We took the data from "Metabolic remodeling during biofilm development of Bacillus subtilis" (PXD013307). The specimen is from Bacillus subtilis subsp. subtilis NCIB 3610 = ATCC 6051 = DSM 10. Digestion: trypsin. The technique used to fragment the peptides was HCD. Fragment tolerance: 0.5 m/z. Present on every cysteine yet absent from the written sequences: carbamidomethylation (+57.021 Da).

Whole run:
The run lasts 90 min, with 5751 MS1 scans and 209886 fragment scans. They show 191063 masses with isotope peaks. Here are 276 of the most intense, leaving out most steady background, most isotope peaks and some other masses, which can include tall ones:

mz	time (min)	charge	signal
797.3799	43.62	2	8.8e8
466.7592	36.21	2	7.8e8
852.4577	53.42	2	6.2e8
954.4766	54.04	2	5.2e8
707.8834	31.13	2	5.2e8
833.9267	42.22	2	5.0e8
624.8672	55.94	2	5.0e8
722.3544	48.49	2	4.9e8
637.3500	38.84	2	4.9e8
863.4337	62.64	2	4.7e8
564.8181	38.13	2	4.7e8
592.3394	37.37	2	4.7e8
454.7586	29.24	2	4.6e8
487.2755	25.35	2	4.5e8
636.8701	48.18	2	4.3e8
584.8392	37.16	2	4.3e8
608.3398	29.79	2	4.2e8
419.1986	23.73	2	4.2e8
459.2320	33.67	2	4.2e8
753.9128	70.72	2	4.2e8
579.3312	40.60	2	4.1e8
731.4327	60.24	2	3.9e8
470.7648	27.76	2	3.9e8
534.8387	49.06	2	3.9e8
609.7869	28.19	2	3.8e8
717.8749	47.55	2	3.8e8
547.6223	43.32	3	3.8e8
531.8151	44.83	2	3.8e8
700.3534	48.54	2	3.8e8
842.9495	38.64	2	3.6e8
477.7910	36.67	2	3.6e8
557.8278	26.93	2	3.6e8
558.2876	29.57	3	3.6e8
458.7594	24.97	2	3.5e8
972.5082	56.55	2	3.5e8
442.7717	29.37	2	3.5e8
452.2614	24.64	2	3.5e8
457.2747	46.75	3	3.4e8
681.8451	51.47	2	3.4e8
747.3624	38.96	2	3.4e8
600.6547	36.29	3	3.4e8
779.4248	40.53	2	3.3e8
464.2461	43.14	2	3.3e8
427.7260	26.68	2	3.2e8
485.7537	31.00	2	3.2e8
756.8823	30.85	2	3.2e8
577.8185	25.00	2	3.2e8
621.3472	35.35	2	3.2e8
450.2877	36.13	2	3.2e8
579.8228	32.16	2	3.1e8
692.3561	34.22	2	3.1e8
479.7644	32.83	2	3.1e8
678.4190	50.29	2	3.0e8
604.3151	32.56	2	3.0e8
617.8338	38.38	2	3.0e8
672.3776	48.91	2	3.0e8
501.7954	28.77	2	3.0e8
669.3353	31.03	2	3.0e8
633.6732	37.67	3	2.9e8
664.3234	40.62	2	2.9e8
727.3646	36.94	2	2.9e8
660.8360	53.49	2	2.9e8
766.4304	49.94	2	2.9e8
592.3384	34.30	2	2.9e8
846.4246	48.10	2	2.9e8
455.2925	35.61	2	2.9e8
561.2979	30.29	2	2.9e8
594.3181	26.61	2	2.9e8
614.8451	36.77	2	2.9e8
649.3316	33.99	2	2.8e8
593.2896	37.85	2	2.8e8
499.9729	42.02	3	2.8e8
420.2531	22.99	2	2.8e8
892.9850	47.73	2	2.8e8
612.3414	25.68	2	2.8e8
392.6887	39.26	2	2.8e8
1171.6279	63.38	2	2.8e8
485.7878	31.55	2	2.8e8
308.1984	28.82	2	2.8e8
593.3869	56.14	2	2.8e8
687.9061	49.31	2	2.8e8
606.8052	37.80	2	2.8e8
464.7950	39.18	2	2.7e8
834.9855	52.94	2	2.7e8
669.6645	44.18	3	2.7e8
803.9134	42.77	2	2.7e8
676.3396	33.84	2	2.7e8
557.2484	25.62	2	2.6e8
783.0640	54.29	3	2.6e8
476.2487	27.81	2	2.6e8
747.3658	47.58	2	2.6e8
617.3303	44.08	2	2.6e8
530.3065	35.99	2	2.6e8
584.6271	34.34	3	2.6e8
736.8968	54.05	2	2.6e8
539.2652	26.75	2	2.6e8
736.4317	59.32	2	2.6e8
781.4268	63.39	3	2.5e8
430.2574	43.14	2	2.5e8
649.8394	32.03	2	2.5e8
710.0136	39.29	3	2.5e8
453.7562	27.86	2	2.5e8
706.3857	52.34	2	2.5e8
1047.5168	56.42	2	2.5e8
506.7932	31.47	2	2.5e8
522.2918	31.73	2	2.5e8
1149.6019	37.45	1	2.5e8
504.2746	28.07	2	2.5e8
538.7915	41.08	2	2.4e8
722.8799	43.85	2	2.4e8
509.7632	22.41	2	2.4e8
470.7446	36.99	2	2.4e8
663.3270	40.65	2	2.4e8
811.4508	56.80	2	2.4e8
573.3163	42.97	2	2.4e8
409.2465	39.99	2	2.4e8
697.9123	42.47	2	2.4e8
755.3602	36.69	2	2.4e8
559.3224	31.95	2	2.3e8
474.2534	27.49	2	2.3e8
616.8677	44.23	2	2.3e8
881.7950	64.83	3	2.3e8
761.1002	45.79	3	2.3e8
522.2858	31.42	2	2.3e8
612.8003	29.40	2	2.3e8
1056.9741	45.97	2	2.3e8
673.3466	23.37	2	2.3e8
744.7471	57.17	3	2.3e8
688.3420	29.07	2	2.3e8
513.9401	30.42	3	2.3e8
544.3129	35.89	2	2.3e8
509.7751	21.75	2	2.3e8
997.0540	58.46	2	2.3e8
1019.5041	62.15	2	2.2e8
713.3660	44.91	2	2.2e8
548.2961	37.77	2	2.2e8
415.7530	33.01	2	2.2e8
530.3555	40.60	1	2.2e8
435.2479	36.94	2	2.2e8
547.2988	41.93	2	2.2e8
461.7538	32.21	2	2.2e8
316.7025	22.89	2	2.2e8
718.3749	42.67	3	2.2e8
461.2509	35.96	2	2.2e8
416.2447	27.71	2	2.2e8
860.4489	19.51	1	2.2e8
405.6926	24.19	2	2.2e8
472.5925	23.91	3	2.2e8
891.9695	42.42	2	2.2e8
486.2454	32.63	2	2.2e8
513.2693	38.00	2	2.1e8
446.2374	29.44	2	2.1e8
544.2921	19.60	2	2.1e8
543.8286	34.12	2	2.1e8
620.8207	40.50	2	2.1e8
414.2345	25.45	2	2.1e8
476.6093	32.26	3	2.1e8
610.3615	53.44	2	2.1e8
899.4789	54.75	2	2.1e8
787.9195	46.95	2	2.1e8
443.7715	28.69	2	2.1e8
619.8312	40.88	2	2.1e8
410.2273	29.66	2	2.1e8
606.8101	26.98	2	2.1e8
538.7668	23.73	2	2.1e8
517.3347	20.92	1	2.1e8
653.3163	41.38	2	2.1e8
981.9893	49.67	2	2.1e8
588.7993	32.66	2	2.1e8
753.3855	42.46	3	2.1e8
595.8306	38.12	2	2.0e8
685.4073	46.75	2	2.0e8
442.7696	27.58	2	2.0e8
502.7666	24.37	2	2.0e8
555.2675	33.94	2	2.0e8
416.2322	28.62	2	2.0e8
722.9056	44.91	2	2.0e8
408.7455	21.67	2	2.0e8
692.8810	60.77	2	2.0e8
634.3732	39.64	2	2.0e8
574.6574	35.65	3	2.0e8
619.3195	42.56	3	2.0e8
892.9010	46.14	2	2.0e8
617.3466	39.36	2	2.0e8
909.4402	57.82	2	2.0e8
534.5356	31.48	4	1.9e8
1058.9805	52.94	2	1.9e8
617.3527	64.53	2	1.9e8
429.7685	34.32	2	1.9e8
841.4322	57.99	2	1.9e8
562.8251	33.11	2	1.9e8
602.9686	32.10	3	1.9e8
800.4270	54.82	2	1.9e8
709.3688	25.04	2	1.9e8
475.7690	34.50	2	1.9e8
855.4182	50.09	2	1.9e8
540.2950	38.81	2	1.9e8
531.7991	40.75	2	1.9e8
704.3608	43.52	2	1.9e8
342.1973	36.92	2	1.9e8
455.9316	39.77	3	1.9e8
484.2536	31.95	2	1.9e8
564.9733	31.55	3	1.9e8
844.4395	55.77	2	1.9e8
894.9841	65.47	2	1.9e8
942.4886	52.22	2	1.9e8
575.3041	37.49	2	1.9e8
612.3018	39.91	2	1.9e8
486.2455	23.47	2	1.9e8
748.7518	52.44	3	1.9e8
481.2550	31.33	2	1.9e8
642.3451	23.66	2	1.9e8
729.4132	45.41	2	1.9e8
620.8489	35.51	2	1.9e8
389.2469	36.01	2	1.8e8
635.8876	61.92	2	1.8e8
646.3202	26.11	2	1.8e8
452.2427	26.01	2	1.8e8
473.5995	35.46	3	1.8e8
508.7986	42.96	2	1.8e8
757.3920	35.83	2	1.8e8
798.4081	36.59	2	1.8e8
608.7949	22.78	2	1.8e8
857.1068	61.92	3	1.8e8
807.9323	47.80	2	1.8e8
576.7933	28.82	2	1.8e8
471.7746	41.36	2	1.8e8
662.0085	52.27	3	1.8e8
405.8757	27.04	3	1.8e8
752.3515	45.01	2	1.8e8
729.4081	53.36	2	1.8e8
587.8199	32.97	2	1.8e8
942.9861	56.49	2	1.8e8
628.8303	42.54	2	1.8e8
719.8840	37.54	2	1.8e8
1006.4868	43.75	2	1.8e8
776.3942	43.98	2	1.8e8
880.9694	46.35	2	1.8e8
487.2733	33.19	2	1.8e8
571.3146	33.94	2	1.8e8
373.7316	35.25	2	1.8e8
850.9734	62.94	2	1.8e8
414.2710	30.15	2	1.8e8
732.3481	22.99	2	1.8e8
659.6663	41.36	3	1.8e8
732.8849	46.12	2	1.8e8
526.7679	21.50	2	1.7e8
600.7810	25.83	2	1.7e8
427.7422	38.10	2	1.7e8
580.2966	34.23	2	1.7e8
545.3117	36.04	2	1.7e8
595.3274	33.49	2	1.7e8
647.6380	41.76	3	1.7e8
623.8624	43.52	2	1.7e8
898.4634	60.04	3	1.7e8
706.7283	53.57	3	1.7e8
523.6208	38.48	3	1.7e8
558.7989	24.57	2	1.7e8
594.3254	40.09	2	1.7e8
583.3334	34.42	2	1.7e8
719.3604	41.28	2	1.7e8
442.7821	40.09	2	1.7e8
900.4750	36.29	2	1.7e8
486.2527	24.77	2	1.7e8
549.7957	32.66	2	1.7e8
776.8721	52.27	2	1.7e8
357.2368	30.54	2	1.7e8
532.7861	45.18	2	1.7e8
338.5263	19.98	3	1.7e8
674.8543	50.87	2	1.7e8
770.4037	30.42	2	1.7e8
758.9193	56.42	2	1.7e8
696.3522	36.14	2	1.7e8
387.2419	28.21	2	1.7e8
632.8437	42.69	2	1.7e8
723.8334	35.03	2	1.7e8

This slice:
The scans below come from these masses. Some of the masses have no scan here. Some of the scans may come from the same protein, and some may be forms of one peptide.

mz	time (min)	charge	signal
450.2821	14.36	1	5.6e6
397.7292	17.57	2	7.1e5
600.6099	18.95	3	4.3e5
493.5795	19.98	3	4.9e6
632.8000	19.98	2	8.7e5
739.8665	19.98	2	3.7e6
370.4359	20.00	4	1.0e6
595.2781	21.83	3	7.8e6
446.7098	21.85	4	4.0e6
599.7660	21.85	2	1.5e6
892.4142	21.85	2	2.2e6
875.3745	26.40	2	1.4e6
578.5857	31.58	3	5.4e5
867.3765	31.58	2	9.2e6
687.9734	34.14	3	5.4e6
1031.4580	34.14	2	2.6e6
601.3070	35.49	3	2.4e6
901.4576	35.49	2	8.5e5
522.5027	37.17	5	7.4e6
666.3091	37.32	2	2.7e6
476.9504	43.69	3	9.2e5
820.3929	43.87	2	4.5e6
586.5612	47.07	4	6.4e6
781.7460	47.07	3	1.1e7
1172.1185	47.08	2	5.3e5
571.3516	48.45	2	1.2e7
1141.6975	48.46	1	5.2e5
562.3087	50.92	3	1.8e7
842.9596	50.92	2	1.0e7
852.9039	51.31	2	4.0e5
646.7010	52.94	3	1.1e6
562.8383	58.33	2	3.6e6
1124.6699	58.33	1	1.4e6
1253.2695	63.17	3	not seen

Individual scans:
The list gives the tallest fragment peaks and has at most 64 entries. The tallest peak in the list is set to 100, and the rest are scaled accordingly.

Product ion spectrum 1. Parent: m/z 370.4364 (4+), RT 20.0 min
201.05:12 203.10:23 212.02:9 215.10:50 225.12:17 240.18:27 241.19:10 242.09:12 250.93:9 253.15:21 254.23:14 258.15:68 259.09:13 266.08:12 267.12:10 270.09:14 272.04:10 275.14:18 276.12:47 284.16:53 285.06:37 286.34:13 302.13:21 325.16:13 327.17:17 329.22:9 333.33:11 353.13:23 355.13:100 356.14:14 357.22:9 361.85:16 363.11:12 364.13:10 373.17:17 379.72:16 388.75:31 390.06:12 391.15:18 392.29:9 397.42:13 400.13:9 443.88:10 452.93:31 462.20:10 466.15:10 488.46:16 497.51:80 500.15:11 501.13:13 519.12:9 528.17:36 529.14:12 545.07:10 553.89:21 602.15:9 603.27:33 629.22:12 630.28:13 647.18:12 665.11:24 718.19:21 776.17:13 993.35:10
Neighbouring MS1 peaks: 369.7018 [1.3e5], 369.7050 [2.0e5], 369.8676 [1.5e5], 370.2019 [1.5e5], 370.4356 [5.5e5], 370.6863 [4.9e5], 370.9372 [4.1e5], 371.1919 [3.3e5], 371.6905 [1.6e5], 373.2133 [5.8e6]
Best hit: TLSAIAEQHHDEK - confident, 99%
From: Proline--tRNA ligase (proS, O31755)
Identified fragments: 355.13 is b4-H2O | 497.51 is y8(2+) | 258.15 is y2-H2O | 284.16 is b3-H2O | 215.10 is b2 | 276.12 is y2 | 528.17 is y4 | 553.89 is y9(2+) | 302.13 is b3 | 391.15 is y3 | 373.17 is b4 | 356.14 is b4-H2O isotope | 397.42 is y6(2+) | 529.14 is y4 isotope | 993.35 is y8 | 462.20 is y7(2+)

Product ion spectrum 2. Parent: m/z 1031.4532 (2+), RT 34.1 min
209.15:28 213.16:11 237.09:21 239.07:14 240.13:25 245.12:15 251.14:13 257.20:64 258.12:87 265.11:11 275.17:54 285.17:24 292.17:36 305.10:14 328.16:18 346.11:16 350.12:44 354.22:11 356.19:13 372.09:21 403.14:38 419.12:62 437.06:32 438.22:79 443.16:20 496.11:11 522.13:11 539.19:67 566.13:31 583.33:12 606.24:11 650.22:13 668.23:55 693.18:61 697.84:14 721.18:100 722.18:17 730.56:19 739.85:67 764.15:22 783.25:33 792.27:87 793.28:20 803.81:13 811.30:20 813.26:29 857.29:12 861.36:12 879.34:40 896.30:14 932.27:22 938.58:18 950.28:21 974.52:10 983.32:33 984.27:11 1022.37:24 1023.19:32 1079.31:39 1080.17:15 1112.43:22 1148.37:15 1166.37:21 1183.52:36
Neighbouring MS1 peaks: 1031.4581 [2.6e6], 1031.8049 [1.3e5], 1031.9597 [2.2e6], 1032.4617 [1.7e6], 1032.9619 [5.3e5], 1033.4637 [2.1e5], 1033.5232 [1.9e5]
Best hit: DAYSFHASAESLDETYQK - confident, 99%
From: Proline--tRNA ligase (proS, O31755)
Identified fragments: 721.18 is b6 | 792.27 is b7 | 438.22 is y3 | 539.19 is y4 | 739.85 is y13(2+) | 419.12 is b4-H2O | 693.18 is a6 | 668.23 is y5 | 275.17 is y2 | 350.12 is b3 | 879.34 is b8 | 1079.31 is b10 | 1183.52 is y10 | 983.32 is y8 | 783.25 is y6 | 1023.19 is p-NH3(2+) | 437.06 is b4 | 566.13 is b5-H2O | 813.26 is y14(2+) or b15(2+) | 1022.37 is p-H2O(2+) | 1112.43 is y9 | 932.27 is b9-H2O | 1166.37 is b11 | 950.28 is b9 | 793.28 is b7 isotope | 938.58 is y16(2+) | 722.18 is b6 isotope | 1148.37 is b11-H2O | 1080.17 is b10 isotope | 896.30 is y7 | 697.84 is b13(2+) | 650.22 is y5-H2O | 861.36 is b8-H2O | 984.27 is y8 isotope | 522.13 is y4-NH3

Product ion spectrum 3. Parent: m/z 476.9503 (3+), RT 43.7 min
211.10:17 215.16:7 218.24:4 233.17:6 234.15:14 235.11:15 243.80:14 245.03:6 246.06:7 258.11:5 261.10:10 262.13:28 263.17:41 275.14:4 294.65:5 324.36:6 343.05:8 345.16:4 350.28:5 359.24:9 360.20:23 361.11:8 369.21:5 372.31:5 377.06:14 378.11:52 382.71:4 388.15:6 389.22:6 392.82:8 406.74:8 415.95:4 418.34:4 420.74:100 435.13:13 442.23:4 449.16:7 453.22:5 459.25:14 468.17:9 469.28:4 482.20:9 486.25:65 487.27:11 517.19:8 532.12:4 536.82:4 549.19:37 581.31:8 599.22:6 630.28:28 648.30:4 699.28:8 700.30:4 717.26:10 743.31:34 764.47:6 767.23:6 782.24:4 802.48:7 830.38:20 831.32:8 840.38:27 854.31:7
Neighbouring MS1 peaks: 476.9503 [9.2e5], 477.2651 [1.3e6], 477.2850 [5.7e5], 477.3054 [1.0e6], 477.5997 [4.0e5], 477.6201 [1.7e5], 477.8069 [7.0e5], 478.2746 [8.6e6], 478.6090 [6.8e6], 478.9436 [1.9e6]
Best hit: MRQSLTLIPTLR - likely, 75%; else anything else - unlikely, 25%
From: Proline--tRNA ligase (proS, O31755), if the peptide is right
Identified fragments: 486.25 is y4 | 830.38 is b7 | 243.80 is y4(2+) | 487.27 is y4 isotope | 717.26 is b6 | 468.17 is y4-H2O | 359.24 is b6(2+) | 831.32 is b7 isotope | 581.31 is y5-H2O | 389.22 is y3 | 388.15 is a3

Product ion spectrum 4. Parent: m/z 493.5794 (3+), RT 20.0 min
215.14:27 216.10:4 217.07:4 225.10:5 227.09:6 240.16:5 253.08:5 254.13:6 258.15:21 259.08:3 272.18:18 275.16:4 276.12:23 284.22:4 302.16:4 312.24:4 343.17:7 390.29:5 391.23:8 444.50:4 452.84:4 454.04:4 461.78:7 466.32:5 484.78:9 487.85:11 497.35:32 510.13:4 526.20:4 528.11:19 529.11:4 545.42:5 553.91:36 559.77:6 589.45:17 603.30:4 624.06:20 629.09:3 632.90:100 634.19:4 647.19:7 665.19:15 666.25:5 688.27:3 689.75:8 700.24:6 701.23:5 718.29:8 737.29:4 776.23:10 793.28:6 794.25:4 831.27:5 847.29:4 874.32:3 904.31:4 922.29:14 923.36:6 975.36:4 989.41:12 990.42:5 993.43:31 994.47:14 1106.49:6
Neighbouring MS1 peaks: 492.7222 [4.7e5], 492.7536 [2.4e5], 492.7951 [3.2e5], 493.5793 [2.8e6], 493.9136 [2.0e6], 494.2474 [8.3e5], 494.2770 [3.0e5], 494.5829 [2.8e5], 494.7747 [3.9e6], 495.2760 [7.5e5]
Same neutral mass as scan 1, in a different charge state and at about the same time. The peaks in common include scan 1's b3, y2, y3, y4, y7(2+), y8, y8(2+) and y9(2+).
Best hit: TLSAIAEQHHDEK - confident, 99%
From: Proline--tRNA ligase (proS, O31755)
Identified fragments: 632.90 is y11(2+) | 553.91 is y9(2+) | 497.35 is y8(2+) | 993.43 is y8 | 215.14 is b2 | 276.12 is y2 | 258.15 is y2-H2O | 624.06 is y11-H2O(2+) or y11-NH3(2+) | 528.11 is y4 | 589.45 is y10(2+) | 665.19 is y5 | 922.29 is y7 | 994.47 is y8 isotope | 487.85 is p-H2O(3+) | 776.23 is y6-NH3 | 391.23 is y3 | 689.75 is y12(2+) | 647.19 is y5-H2O | 461.78 is y7(2+) | 793.28 is y6 | 1106.49 is y9 | 923.36 is y7 isotope | 666.25 is y5 isotope | 529.11 is y4 isotope | 794.25 is y6 isotope | 302.16 is b3

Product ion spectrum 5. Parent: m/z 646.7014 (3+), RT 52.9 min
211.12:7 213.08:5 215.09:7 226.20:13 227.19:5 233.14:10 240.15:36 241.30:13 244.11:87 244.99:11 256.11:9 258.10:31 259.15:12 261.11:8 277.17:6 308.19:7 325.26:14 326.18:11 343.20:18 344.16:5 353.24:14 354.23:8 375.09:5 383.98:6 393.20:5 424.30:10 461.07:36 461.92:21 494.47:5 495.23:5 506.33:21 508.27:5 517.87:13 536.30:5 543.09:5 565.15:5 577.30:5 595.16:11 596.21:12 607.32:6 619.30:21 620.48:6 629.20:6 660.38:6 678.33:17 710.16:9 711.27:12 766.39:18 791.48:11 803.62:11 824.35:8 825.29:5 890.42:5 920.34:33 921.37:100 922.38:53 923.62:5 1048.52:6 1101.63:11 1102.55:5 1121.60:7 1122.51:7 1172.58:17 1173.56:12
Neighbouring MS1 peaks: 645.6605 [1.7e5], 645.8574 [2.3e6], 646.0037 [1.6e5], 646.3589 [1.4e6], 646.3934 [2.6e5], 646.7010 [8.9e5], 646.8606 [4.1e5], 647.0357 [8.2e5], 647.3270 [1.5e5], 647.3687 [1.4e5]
Best hit: unassigned

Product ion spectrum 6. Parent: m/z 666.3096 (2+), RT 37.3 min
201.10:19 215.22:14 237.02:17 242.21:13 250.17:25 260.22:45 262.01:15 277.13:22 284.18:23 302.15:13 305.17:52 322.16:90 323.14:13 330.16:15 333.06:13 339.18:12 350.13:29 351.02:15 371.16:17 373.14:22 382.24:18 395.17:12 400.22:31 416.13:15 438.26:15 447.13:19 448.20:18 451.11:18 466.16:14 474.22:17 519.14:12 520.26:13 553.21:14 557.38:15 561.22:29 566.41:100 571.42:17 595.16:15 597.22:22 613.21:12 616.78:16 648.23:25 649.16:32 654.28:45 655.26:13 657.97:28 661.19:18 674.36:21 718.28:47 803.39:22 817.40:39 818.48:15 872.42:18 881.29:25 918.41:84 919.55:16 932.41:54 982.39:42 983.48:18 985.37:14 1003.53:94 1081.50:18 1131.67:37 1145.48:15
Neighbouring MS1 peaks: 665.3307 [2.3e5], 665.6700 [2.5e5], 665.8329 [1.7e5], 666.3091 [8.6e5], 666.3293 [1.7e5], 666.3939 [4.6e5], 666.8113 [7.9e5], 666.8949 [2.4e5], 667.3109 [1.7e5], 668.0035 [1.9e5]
Best hit: WYTYGPELM(ox)R - confident, 99%
From: Proline--tRNA ligase (proS, O31755)
Identified fragments: 322.16 is y2 or a2 | 718.28 is y6 | 982.39 is y8 | 350.13 is b2 | 881.29 is y7 | 451.11 is b3 | 661.19 is y5 | 983.48 is y8 isotope | 1145.48 is y9

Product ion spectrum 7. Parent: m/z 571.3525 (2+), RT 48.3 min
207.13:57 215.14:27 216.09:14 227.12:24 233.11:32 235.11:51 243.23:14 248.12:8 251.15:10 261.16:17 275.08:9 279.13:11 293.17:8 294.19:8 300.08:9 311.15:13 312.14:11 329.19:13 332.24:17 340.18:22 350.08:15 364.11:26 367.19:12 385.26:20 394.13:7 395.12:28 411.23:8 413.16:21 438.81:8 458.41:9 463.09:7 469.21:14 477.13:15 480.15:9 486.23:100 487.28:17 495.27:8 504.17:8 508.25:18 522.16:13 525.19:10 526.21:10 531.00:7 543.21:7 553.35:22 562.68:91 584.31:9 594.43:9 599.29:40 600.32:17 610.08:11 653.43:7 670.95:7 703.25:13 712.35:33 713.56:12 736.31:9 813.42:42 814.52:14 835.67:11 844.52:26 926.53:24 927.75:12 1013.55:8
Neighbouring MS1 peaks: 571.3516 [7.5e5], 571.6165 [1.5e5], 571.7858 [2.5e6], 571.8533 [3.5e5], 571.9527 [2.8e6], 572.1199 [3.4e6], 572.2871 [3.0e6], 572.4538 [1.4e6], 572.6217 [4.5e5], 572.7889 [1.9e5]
Best hit: QSLTLIPTLR - confident, 99%
From: Proline--tRNA ligase (proS, O31755)
Identified fragments: 486.23 is y4 | 562.68 is p-H2O(2+) | 813.42 is y7 | 599.29 is y5 | 712.35 is y6 | 926.53 is y8 | 413.16 is b4-NH3 | 600.32 is y5 isotope | 487.28 is y4 isotope | 469.21 is y4-NH3 | 814.52 is y7 isotope | 311.15 is b3-H2O | 329.19 is b3 | 525.19 is b5-H2O | 300.08 is y5(2+) | 736.31 is b7-NH3 | 1013.55 is y9 | 543.21 is b5

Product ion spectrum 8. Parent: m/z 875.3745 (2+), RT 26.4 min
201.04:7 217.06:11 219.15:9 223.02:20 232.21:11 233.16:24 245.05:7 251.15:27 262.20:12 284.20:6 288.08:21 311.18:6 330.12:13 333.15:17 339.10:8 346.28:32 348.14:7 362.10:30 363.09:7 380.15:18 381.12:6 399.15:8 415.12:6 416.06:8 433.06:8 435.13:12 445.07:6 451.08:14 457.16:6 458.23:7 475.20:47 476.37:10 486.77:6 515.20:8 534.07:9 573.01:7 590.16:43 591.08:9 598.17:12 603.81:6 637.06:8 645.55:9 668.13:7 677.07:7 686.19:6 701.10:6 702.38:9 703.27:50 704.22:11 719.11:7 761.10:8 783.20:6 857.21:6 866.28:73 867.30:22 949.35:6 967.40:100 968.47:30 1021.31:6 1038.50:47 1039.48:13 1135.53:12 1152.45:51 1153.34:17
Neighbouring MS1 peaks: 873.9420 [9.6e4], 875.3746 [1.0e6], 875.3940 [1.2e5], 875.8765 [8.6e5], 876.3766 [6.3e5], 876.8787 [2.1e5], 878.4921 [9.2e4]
Best hit: YSEAM(ox)NATYLDENGR - confident, 99%
From: Proline--tRNA ligase (proS, O31755)
Identified fragments: 967.40 is y8 | 1152.45 is y10 | 703.27 is y6 | 1038.50 is y9 | 475.20 is y4 | 590.16 is y5 | 346.28 is y3 | 362.10 is b3-H2O | 968.47 is y8 isotope | 251.15 is b2 | 233.16 is b2-H2O | 223.02 is a2 | 380.15 is b3 | 1153.34 is y10 isotope | 451.08 is b4 | 1039.48 is y9 isotope | 1135.53 is y10-NH3 | 598.17 is b5 | 704.22 is y6 isotope | 232.21 is y2 | 476.37 is y4 isotope | 591.08 is y5 isotope | 433.06 is b4-H2O | 458.23 is y4-NH3 | 381.12 is b3 isotope | 949.35 is y8-H2O | 783.20 is b7 | 457.16 is y4-H2O

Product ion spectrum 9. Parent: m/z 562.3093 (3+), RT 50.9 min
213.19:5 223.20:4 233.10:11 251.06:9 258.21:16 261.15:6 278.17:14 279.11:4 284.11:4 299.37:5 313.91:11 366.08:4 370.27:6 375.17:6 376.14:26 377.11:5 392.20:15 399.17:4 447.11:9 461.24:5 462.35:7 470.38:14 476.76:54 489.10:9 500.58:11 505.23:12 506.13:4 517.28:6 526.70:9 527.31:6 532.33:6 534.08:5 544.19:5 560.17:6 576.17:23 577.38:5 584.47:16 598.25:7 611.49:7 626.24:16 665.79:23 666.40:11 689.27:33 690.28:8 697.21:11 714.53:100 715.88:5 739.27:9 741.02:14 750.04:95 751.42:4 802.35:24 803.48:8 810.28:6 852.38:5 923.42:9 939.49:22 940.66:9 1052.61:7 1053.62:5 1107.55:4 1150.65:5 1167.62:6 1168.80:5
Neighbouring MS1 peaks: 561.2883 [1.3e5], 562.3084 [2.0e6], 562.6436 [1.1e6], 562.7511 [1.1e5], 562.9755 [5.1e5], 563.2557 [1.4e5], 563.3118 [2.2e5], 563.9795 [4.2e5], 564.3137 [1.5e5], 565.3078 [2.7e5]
Best hit: SVAPYDLHILALNMK - confident, 99%
From: Proline--tRNA ligase (proS, O31755)
Identified fragments: 714.53 is y12(2+) | 750.04 is y13(2+) | 476.76 is y12(3+) | 689.27 is y6 | 802.35 is y7 | 576.17 is y5 | 665.79 is y11(2+) | 939.49 is y8 | 258.21 is b3 | 584.47 is y10(2+) | 392.20 is y3 | 278.17 is y2 | 741.02 is y13-H2O(2+) | 470.38 is y8(2+) | 505.23 is y4 | 500.58 is y13(3+) | 313.91 is y8(3+) | 940.66 is y8 isotope | 526.70 is y9(2+) | 690.28 is y6 isotope | 803.48 is y7 isotope | 1052.61 is y9 | 261.15 is y2-NH3 | 1167.62 is y10 | 375.17 is y3-NH3 | 1168.80 is y10 isotope | 1053.62 is y9 isotope | 506.13 is y4 isotope

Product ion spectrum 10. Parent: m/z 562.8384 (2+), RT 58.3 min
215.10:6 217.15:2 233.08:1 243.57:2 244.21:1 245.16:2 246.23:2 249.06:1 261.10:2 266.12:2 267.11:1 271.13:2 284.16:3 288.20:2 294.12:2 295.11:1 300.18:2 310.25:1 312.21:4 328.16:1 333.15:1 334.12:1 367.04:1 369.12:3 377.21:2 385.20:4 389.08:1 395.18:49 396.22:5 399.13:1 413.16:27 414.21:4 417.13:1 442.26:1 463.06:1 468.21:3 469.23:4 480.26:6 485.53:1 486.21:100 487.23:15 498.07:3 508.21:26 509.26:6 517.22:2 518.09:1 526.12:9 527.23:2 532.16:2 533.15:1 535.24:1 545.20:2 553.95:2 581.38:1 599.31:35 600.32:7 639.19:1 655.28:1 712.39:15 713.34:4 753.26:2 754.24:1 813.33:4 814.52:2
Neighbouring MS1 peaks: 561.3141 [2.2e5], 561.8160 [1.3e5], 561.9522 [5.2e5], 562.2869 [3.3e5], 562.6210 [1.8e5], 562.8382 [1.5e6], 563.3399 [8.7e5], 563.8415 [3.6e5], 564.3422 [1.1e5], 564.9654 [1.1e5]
Compared with scan 7, this peptide measures about 17.03 Da lighter. Recurring here: that scan's y4, y5 and y6. Moved by the same mass: scan 7's b3 to 312.21, b5 to 526.12.
Best hit: (pyro)-QSLTLIPTLR - confident, 99%
From: Proline--tRNA ligase (proS, O31755)
Identified fragments: 486.21 is y4 | 395.18 is b4-H2O | 599.31 is y5 | 413.16 is b4 | 508.21 is b5-H2O | 487.23 is y4 isotope | 712.39 is y6 | 526.12 is b5 | 600.32 is y5 isotope | 312.21 is b3 | 414.21 is b4 isotope | 469.23 is y4-NH3 | 713.34 is y6 isotope | 385.20 is a4 | 468.21 is y4-H2O | 284.16 is a3 | 294.12 is b3-H2O | 553.95 is p-H2O(2+) | 288.20 is y2 | 527.23 is b5 isotope

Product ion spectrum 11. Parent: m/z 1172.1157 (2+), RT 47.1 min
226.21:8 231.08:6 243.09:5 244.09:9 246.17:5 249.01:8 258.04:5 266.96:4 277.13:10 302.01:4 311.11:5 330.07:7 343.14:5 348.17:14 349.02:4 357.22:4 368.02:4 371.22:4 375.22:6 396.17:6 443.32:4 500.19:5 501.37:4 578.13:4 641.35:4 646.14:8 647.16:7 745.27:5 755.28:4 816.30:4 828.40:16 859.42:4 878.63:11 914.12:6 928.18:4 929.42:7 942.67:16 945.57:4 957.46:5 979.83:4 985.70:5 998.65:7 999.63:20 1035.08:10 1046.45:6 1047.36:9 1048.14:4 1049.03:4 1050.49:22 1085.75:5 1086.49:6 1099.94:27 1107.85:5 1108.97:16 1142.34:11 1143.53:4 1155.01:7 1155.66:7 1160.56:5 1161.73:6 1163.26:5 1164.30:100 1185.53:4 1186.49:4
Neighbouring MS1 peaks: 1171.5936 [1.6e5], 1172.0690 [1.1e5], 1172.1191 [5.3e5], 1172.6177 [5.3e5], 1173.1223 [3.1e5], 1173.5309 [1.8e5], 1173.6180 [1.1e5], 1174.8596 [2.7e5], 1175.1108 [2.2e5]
Best hit: EFALGATHEEVITSLVRDEVK - confident, 99%
From: Proline--tRNA ligase (proS, O31755)
Identified fragments: 348.17 is b3 | 277.13 is b2 | 249.01 is a2 | 330.07 is b3-H2O | 1046.45 is y9 | 375.22 is y3 | 500.19 is b5-H2O | 246.17 is y2 | 357.22 is y3-H2O | 443.32 is b4-H2O | 945.57 is y8

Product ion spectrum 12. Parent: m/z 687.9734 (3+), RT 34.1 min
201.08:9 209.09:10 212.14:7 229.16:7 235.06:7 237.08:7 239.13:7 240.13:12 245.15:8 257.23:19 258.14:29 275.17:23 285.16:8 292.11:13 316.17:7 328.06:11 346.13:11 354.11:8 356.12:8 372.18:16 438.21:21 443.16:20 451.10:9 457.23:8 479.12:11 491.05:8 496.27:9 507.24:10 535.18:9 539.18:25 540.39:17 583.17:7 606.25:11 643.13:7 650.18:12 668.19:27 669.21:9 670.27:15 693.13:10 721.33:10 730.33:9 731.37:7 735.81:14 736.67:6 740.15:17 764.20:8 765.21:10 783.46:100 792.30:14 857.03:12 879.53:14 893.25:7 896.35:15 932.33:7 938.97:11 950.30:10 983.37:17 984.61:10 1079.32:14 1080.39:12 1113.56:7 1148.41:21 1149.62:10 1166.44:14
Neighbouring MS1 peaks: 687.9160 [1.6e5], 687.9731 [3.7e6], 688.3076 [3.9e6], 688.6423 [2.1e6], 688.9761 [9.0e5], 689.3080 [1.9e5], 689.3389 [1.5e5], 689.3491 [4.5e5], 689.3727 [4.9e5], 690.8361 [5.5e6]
Same neutral mass as scan 2, in a different charge state and at about the same time. Recurring here: scan 2's y2, y3, y4, y5, y6, y7, y8 and y13(2+).
Best hit: DAYSFHASAESLDETYQK - confident, 99%
From: Proline--tRNA ligase (proS, O31755)
Identified fragments: 783.46 is y6 | 258.14 is y2-NH3 | 668.19 is y5 | 539.18 is y4 | 275.17 is y2 | 438.21 is y3 | 1148.41 is b11-H2O | 257.23 is y2-H2O | 740.15 is y13(2+) | 983.37 is y8 | 896.35 is y7 | 1166.44 is b11 | 792.30 is b7 | 1079.32 is b10 | 857.03 is y15(2+) | 1080.39 is b10 isotope | 721.33 is b6 | 950.30 is b9 | 669.21 is y5 isotope | 932.33 is b9-H2O

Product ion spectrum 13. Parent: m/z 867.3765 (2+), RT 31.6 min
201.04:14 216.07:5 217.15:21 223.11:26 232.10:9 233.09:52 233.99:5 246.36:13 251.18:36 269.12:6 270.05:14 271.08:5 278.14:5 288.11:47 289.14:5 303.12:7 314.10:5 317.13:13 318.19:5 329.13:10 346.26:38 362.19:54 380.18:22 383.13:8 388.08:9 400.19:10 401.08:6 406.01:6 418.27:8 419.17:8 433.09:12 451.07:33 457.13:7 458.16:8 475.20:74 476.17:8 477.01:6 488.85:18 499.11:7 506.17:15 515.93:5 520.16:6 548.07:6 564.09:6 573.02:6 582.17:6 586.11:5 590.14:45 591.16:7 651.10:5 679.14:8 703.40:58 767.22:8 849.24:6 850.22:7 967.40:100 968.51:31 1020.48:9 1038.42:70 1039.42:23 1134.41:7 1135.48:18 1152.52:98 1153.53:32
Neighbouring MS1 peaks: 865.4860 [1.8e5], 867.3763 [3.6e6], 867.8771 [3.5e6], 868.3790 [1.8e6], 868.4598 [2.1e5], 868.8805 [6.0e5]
Relative to scan 8, the neutral mass is about 16.00 Da lighter. The peaks in common include scan 8's y2, y3, y4, y5, y6, y8, y9 and y10. Moved by the same mass: scan 8's b5 to 582.17, b7 to 767.22.
Best hit: YSEAMNATYLDENGR - confident, 99%
From: Proline--tRNA ligase (proS, O31755)
Identified fragments: 967.40 is y8 | 1152.52 is y10 | 475.20 is y4 | 1038.42 is y9 | 703.40 is y6 | 362.19 is b3-H2O | 233.09 is b2-H2O | 590.14 is y5 | 346.26 is y3 | 251.18 is b2 | 451.07 is b4 | 1153.53 is y10 isotope | 968.51 is y8 isotope | 223.11 is a2 | 1039.42 is y9 isotope | 380.18 is b3 | 1135.48 is y10-NH3 | 433.09 is b4-H2O | 329.13 is y3-NH3 | 1020.48 is y9-H2O | 232.10 is y2 | 476.17 is y4 isotope | 679.14 is b6-NH3 | 767.22 is b7 | 458.16 is y4-NH3 | 1134.41 is y10-H2O | 457.13 is y4-H2O | 850.22 is b8-H2O | 591.16 is y5 isotope | 582.17 is b5 | 564.09 is b5-H2O | 849.24 is y7-NH3

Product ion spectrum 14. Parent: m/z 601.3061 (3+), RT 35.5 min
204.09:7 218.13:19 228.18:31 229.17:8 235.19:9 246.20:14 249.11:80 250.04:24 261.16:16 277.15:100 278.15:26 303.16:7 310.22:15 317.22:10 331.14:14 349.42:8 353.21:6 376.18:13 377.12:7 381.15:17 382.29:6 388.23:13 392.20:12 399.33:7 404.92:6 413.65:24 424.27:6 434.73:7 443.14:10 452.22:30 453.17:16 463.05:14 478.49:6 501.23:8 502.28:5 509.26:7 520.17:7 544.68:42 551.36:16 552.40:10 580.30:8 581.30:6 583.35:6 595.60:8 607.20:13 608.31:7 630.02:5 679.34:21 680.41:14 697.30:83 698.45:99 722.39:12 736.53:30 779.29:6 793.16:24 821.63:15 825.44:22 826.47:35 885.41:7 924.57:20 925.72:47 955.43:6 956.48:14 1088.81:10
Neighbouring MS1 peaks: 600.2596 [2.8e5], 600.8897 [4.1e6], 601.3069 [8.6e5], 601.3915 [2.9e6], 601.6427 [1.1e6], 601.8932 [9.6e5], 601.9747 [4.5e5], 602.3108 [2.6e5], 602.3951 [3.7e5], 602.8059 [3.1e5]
Best hit: CGINVRPVIADSGAMGGK - confident, 99%
From: Proline--tRNA ligase (proS, O31755)
Identified fragments: 736.53 is y15(2+) | 793.16 is y16(2+) or y9 | 679.34 is y14(2+) | 218.13 is b2 | 261.16 is y3 | 821.63 is y17(2+) | 331.14 is b3 | 463.05 is y5 | 607.20 is y7 | 722.39 is y8 | 392.20 is y4 | 595.60 is p-H2O(3+) | 303.16 is a3 | 520.17 is y6 | 399.33 is b7(2+) | 204.09 is y2 | 779.29 is b7-H2O | 630.02 is y13(2+)

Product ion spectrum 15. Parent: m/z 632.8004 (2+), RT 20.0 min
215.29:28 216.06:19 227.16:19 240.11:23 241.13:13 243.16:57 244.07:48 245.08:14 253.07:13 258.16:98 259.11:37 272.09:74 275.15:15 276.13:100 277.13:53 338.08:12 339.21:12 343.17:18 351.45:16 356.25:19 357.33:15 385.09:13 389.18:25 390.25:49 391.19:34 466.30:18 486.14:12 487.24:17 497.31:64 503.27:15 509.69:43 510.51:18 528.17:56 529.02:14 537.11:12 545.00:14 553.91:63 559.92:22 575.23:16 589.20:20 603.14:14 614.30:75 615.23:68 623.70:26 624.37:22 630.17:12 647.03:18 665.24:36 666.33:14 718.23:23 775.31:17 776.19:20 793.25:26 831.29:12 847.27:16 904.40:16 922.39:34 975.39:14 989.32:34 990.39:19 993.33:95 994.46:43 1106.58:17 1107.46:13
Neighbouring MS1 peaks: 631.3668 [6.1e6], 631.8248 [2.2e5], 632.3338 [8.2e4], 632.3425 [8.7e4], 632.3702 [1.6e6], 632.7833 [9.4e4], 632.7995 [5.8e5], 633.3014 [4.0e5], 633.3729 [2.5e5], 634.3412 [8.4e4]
Compared with scan 4, the neutral mass is about 214.13 Da lighter. The two peak together, so the shorter may have broken off the longer in the ion source. The peaks in common include that scan's y5, y6, y7, y8, y8(2+), y9, y9(2+) and y10(2+).
Best hit: SAIAEQHHDEK - confident, 99%
From: Proline--tRNA ligase (proS, O31755)
Identified fragments: 276.13 is y2 | 993.33 is y8 | 272.09 is b3 | 497.31 is y8(2+) | 553.91 is y9(2+) | 528.17 is y4 | 994.46 is y8 isotope | 665.24 is y5 | 922.39 is y7 | 989.32 is b9 | 623.70 is p-H2O(2+) | 793.25 is y6 | 589.20 is y10(2+) | 990.39 is b9 isotope | 343.17 is b4 | 1106.58 is y9 | 775.31 is y6-H2O | 529.02 is y4 isotope | 975.39 is y8-H2O | 666.33 is y5 isotope | 1107.46 is y9 isotope

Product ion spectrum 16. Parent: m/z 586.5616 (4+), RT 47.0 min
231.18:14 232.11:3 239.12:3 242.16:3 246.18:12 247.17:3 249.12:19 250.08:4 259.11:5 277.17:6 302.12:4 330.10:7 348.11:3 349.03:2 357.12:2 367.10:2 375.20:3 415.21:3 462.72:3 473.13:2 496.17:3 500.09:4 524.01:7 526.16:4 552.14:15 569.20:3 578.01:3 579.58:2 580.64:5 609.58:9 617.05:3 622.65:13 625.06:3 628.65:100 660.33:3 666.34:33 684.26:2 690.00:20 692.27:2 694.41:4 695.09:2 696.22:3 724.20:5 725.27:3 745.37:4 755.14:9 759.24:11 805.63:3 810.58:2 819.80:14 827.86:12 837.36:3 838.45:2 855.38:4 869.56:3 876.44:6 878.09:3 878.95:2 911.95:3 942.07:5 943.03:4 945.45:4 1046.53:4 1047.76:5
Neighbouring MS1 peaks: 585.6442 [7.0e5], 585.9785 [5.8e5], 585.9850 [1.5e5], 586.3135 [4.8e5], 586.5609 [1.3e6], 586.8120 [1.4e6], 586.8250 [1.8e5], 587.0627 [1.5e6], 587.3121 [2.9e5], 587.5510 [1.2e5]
The same neutral mass as scan 11, in a different charge state and at about the same time. Shared peaks include scan 11's b2, b3, y2, y3, y8 and y9.
Best hit: EFALGATHEEVITSLVRDEVK - confident, 99%
From: Proline--tRNA ligase (proS, O31755)
Identified fragments: 628.65 is y17(3+) | 666.34 is y18(3+) | 690.00 is y19(3+) | 249.12 is a2 | 552.14 is y14(3+) | 231.18 is b4(2+) | 246.18 is y2 | 827.86 is y14(2+) | 759.24 is y13(2+) | 609.58 is y16(3+) | 330.10 is b3-H2O | 277.17 is b2 | 259.11 is b2-H2O | 942.07 is y17(2+) | 1046.53 is y9 | 945.45 is y8 | 745.37 is y6 | 878.09 is y15(2+) | 348.11 is b3 | 375.20 is y3

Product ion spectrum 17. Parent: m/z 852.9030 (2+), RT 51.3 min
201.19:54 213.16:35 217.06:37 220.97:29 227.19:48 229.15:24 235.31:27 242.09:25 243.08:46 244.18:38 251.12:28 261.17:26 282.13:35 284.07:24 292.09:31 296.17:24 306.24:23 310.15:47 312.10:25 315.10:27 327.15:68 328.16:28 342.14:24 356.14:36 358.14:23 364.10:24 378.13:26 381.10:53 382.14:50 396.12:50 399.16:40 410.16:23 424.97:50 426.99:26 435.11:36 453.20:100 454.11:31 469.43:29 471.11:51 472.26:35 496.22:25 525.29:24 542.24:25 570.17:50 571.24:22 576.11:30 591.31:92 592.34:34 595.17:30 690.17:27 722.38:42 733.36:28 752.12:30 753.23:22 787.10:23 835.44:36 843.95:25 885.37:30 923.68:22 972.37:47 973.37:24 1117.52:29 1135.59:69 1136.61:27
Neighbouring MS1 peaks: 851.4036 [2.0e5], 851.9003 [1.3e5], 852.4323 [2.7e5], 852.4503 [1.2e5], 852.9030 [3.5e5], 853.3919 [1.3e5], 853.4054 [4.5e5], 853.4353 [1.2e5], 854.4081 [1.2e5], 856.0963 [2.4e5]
Best hit: (pyro)-QNTSGVYSYMPLAYK - confident, 99%
From: Proline--tRNA ligase (proS, O31755)
Identified fragments: 453.20 is b5-H2O | 591.31 is y5 | 1135.59 is y9 | 327.15 is b3 | 381.10 is y3 | 471.11 is b5 | 570.17 is b6 | 396.12 is b4-H2O | 310.15 is y2 | 972.37 is y8 | 722.38 is y6 | 592.34 is y5 isotope | 454.11 is b5-H2O isotope | 292.09 is y2-H2O | 885.37 is y7 | 1117.52 is y9-H2O | 733.36 is b7 | 1136.61 is y9 isotope | 542.24 is a6 | 843.95 is p-H2O(2+) | 973.37 is y8 isotope | 364.10 is y3-NH3 | 571.24 is b6 isotope

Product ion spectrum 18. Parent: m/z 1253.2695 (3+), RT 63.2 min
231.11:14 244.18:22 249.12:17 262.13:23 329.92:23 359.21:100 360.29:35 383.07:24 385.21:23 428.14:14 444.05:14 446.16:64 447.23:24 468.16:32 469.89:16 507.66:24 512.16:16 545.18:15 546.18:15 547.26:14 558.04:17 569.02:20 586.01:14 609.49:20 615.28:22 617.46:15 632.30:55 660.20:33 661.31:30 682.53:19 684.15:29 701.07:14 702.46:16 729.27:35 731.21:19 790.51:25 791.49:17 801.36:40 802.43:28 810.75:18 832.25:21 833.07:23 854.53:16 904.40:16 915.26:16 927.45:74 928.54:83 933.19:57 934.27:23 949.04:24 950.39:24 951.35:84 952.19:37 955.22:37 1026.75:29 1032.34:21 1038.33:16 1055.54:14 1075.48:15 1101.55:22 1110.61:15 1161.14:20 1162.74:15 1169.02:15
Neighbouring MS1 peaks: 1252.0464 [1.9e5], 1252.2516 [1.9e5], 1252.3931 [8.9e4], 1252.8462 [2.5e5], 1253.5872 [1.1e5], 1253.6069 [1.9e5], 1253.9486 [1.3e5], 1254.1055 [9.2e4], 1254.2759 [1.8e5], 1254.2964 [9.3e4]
Best hit: unassigned

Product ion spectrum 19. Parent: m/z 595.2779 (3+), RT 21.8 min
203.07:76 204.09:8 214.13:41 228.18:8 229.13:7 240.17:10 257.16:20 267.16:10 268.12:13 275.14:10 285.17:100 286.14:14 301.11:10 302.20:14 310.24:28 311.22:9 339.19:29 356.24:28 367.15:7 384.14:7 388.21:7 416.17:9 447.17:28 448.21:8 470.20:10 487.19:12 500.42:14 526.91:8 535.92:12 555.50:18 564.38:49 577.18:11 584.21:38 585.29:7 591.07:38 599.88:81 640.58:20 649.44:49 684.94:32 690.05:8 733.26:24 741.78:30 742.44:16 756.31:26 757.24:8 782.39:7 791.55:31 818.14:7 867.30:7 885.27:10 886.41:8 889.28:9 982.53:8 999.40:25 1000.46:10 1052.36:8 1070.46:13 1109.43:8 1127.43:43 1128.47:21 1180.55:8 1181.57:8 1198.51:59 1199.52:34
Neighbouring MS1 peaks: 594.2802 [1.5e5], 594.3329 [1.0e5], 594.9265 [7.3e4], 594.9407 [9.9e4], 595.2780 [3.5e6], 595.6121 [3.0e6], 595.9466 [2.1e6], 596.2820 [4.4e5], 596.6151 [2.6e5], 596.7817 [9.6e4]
Best hit: AMVNAVAGANEGDHHYK - confident, 99%
From: Proline--tRNA ligase (proS, O31755)
Identified fragments: 599.88 is y11(2+) | 203.07 is b2 | 1198.51 is y11 | 649.44 is y12(2+) | 564.38 is y10(2+) | 1127.43 is y10 | 584.21 is y4 | 1199.52 is y11 isotope | 684.94 is y13(2+) | 791.55 is y15(2+) | 741.78 is y14(2+) | 310.24 is y2 | 447.17 is y3 | 756.31 is y6 | 999.40 is y8 | 1128.47 is y10 isotope | 500.42 is y8(2+) | 302.20 is b3 | 1070.46 is y9 | 487.19 is b5 | 535.92 is y9(2+) | 1000.46 is y8 isotope | 470.20 is b5-NH3 | 885.27 is y7 | 416.17 is b4 | 757.24 is y6 isotope | 448.21 is y3 isotope | 1109.43 is y10-H2O | 526.91 is y9-H2O(2+) | 388.21 is a4 | 585.29 is y4 isotope | 384.14 is b9-H2O(2+) | 782.39 is y15-H2O(2+) | 867.30 is y7-H2O

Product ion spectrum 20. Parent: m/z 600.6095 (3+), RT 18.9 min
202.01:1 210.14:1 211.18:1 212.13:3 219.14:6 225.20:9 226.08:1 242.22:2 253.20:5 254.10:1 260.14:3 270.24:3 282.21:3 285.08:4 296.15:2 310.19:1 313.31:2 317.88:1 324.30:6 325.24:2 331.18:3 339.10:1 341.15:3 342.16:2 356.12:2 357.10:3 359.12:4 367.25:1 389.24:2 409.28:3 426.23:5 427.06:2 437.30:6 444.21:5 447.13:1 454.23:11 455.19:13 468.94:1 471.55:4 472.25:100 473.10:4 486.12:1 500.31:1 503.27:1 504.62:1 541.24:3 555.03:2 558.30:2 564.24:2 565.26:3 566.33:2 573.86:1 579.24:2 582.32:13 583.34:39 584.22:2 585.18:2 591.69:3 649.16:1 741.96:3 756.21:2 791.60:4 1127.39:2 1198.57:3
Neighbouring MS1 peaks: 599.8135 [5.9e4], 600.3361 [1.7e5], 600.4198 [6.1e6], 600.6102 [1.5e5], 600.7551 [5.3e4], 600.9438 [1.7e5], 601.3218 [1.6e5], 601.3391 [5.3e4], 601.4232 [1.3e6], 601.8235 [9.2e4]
Relative to scan 19, the neutral mass is about 15.99 Da heavier. Shared peaks include that scan's y10, y10(2+), y11, y14(2+) and y15(2+). Shifted by that mass: scan 19's b2 to 219.14.
Best hit: AM(ox)VNAVAGANEGDHHYK - probable, 90%
From: Proline--tRNA ligase (proS, O31755)
Identified fragments: 219.14 is b2 | 791.60 is y15(2+) | 1198.57 is y11 | 741.96 is y14(2+) | 1127.39 is y10 | 564.24 is y10(2+)

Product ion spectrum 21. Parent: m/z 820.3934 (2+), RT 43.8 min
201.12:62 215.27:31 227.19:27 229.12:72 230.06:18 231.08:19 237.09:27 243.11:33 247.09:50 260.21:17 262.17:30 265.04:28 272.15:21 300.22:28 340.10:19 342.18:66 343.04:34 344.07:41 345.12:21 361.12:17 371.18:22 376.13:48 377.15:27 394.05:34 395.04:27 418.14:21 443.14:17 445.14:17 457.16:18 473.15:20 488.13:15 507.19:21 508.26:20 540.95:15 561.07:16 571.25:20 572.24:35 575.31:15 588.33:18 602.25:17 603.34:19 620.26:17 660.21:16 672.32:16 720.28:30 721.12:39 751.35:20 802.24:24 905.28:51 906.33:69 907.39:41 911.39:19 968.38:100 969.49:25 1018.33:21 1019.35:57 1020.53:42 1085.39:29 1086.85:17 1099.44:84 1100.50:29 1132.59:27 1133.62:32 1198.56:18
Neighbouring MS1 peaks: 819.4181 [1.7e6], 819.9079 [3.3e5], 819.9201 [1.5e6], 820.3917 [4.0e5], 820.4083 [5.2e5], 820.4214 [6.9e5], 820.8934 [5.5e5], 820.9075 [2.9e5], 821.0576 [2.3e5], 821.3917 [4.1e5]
Best hit: AQPMLMGCYGIGVSR - confident, 99%
From: Proline--tRNA ligase (proS, O31755)
Identified fragments: 968.38 is y9 | 1099.44 is y10 | 376.13 is y7(2+) | 721.12 is y13(2+) | 262.17 is y2 | 1100.50 is y10 isotope | 969.49 is y9 isotope | 418.14 is y4 | 751.35 is y7 | 571.25 is y6-NH3 | 911.39 is y8 | 588.33 is y6 | 361.12 is y3 | 672.32 is b6

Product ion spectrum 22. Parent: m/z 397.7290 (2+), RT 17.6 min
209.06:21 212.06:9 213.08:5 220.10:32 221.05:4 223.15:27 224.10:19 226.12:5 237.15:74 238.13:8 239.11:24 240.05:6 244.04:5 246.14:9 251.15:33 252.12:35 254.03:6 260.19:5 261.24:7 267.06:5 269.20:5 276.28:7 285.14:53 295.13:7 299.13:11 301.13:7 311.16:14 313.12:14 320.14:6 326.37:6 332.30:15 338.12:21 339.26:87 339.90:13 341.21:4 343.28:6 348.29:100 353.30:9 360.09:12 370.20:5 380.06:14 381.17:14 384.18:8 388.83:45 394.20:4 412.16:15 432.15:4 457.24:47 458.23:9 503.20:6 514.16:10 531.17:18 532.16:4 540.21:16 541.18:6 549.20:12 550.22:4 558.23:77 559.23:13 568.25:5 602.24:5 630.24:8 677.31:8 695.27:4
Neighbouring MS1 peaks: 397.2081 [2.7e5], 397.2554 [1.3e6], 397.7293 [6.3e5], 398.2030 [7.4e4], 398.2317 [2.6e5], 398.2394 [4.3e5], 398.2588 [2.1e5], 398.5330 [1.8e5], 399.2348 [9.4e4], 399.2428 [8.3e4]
Best hit: VHTPNVK - confident, 98%
From: Proline--tRNA ligase (proS, O31755)
Identified fragments: 348.29 is y6(2+) | 558.23 is y5 | 237.15 is b2 | 457.24 is y4 | 388.83 is p-H2O(2+) | 209.06 is a2 | 338.12 is b3 | 531.17 is b5-H2O | 559.23 is y5 isotope | 549.20 is b5 | 360.09 is y3 | 246.14 is y2 | 458.23 is y4 isotope | 677.31 is y6-H2O | 630.24 is b6-H2O | 320.14 is b3-H2O | 695.27 is y6 | 550.22 is b5 isotope

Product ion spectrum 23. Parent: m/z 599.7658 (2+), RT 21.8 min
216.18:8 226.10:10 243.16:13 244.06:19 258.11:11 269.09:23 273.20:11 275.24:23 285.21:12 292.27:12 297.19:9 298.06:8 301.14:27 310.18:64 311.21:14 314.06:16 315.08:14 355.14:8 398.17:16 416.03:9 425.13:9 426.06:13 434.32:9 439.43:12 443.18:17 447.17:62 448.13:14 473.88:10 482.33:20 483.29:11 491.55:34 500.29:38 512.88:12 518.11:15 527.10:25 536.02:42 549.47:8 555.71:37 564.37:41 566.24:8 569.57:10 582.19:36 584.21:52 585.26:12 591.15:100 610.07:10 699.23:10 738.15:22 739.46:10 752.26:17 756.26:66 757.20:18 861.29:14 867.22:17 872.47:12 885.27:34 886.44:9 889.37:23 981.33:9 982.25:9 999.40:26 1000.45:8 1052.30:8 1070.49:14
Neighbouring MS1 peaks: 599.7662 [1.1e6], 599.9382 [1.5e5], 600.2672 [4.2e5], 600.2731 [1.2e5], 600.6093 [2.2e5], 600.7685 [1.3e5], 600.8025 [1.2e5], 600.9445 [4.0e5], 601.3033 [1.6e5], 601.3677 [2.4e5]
Compared with scan 19, the neutral mass is about 585.29 Da lighter. The two peak together, so the shorter may have broken off the longer in the ion source. Recurring here: scan 19's y3, y4, y6, y7, y8, y9, y9(2+) and y10(2+).
Best hit: AGANEGDHHYK - confident, 99%
From: Proline--tRNA ligase (proS, O31755)
Identified fragments: 591.15 is p-H2O(2+) | 756.26 is y6 | 310.18 is y2 | 447.17 is y3 | 584.21 is y4 | 536.02 is y9(2+) | 564.37 is y10(2+) | 500.29 is y8(2+) or b6 | 885.27 is y7 | 999.40 is y8 | 889.37 is b9 | 757.20 is y6 isotope | 752.26 is b8 | 443.18 is b5 | 314.06 is b4 | 861.29 is a9 | 448.13 is y3 isotope | 1070.49 is y9 | 426.06 is b5-NH3 | 585.26 is y4 isotope | 699.23 is y5 | 886.44 is y7 isotope | 425.13 is b5-H2O | 297.19 is b4-NH3 | 566.24 is y4-H2O | 1000.45 is y8 isotope | 1052.30 is b10

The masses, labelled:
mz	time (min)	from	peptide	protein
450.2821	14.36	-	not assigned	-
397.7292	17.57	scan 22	VHTPNVK	proS
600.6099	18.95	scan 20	AM(ox)VNAVAGANEGDHHYK	proS
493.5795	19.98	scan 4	TLSAIAEQHHDEK	proS
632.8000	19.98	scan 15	SAIAEQHHDEK	proS
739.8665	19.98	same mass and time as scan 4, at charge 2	TLSAIAEQHHDEK	proS
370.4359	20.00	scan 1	TLSAIAEQHHDEK	proS
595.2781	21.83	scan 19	AMVNAVAGANEGDHHYK	proS
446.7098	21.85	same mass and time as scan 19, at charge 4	AMVNAVAGANEGDHHYK	proS
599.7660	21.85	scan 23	AGANEGDHHYK	proS
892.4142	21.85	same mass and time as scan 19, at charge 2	AMVNAVAGANEGDHHYK	proS
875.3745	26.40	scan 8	YSEAM(ox)NATYLDENGR	proS
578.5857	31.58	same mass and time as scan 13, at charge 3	YSEAMNATYLDENGR	proS
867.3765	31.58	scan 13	YSEAMNATYLDENGR	proS
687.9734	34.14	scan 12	DAYSFHASAESLDETYQK	proS
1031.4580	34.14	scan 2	DAYSFHASAESLDETYQK	proS
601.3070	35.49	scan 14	CGINVRPVIADSGAMGGK	proS
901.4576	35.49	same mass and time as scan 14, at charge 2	CGINVRPVIADSGAMGGK	proS
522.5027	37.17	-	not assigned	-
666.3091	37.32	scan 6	WYTYGPELM(ox)R	proS
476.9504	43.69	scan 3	MRQSLTLIPTLR (uncertain)	proS, if the peptide is right
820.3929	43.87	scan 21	AQPMLMGCYGIGVSR	proS
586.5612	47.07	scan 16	EFALGATHEEVITSLVRDEVK	proS
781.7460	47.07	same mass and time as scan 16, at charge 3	EFALGATHEEVITSLVRDEVK	proS
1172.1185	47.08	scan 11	EFALGATHEEVITSLVRDEVK	proS
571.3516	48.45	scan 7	QSLTLIPTLR	proS
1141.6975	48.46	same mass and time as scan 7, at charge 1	QSLTLIPTLR	proS
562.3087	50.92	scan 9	SVAPYDLHILALNMK	proS
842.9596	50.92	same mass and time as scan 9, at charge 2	SVAPYDLHILALNMK	proS
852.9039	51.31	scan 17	(pyro)-QNTSGVYSYMPLAYK	proS
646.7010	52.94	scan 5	not assigned	-
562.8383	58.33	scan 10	(pyro)-QSLTLIPTLR	proS
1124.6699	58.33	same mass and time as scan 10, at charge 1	(pyro)-QSLTLIPTLR	proS
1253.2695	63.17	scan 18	not assigned	-

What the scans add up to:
- Scans 1, 2, 4, 6, 7, 8, 9, 10, 11, 12, 13, 14, 15, 16, 17, 19, 20, 21, 22 and 23: 14 peptides of Proline--tRNA ligase (proS, O31755). These scans cover residues 3-12, 34-48, 86-95, 103-123, 159-176, 188-205, 255-261, 352-368, 418-460 and 467-481 of its 564 residues. Scan 3 may belong here too.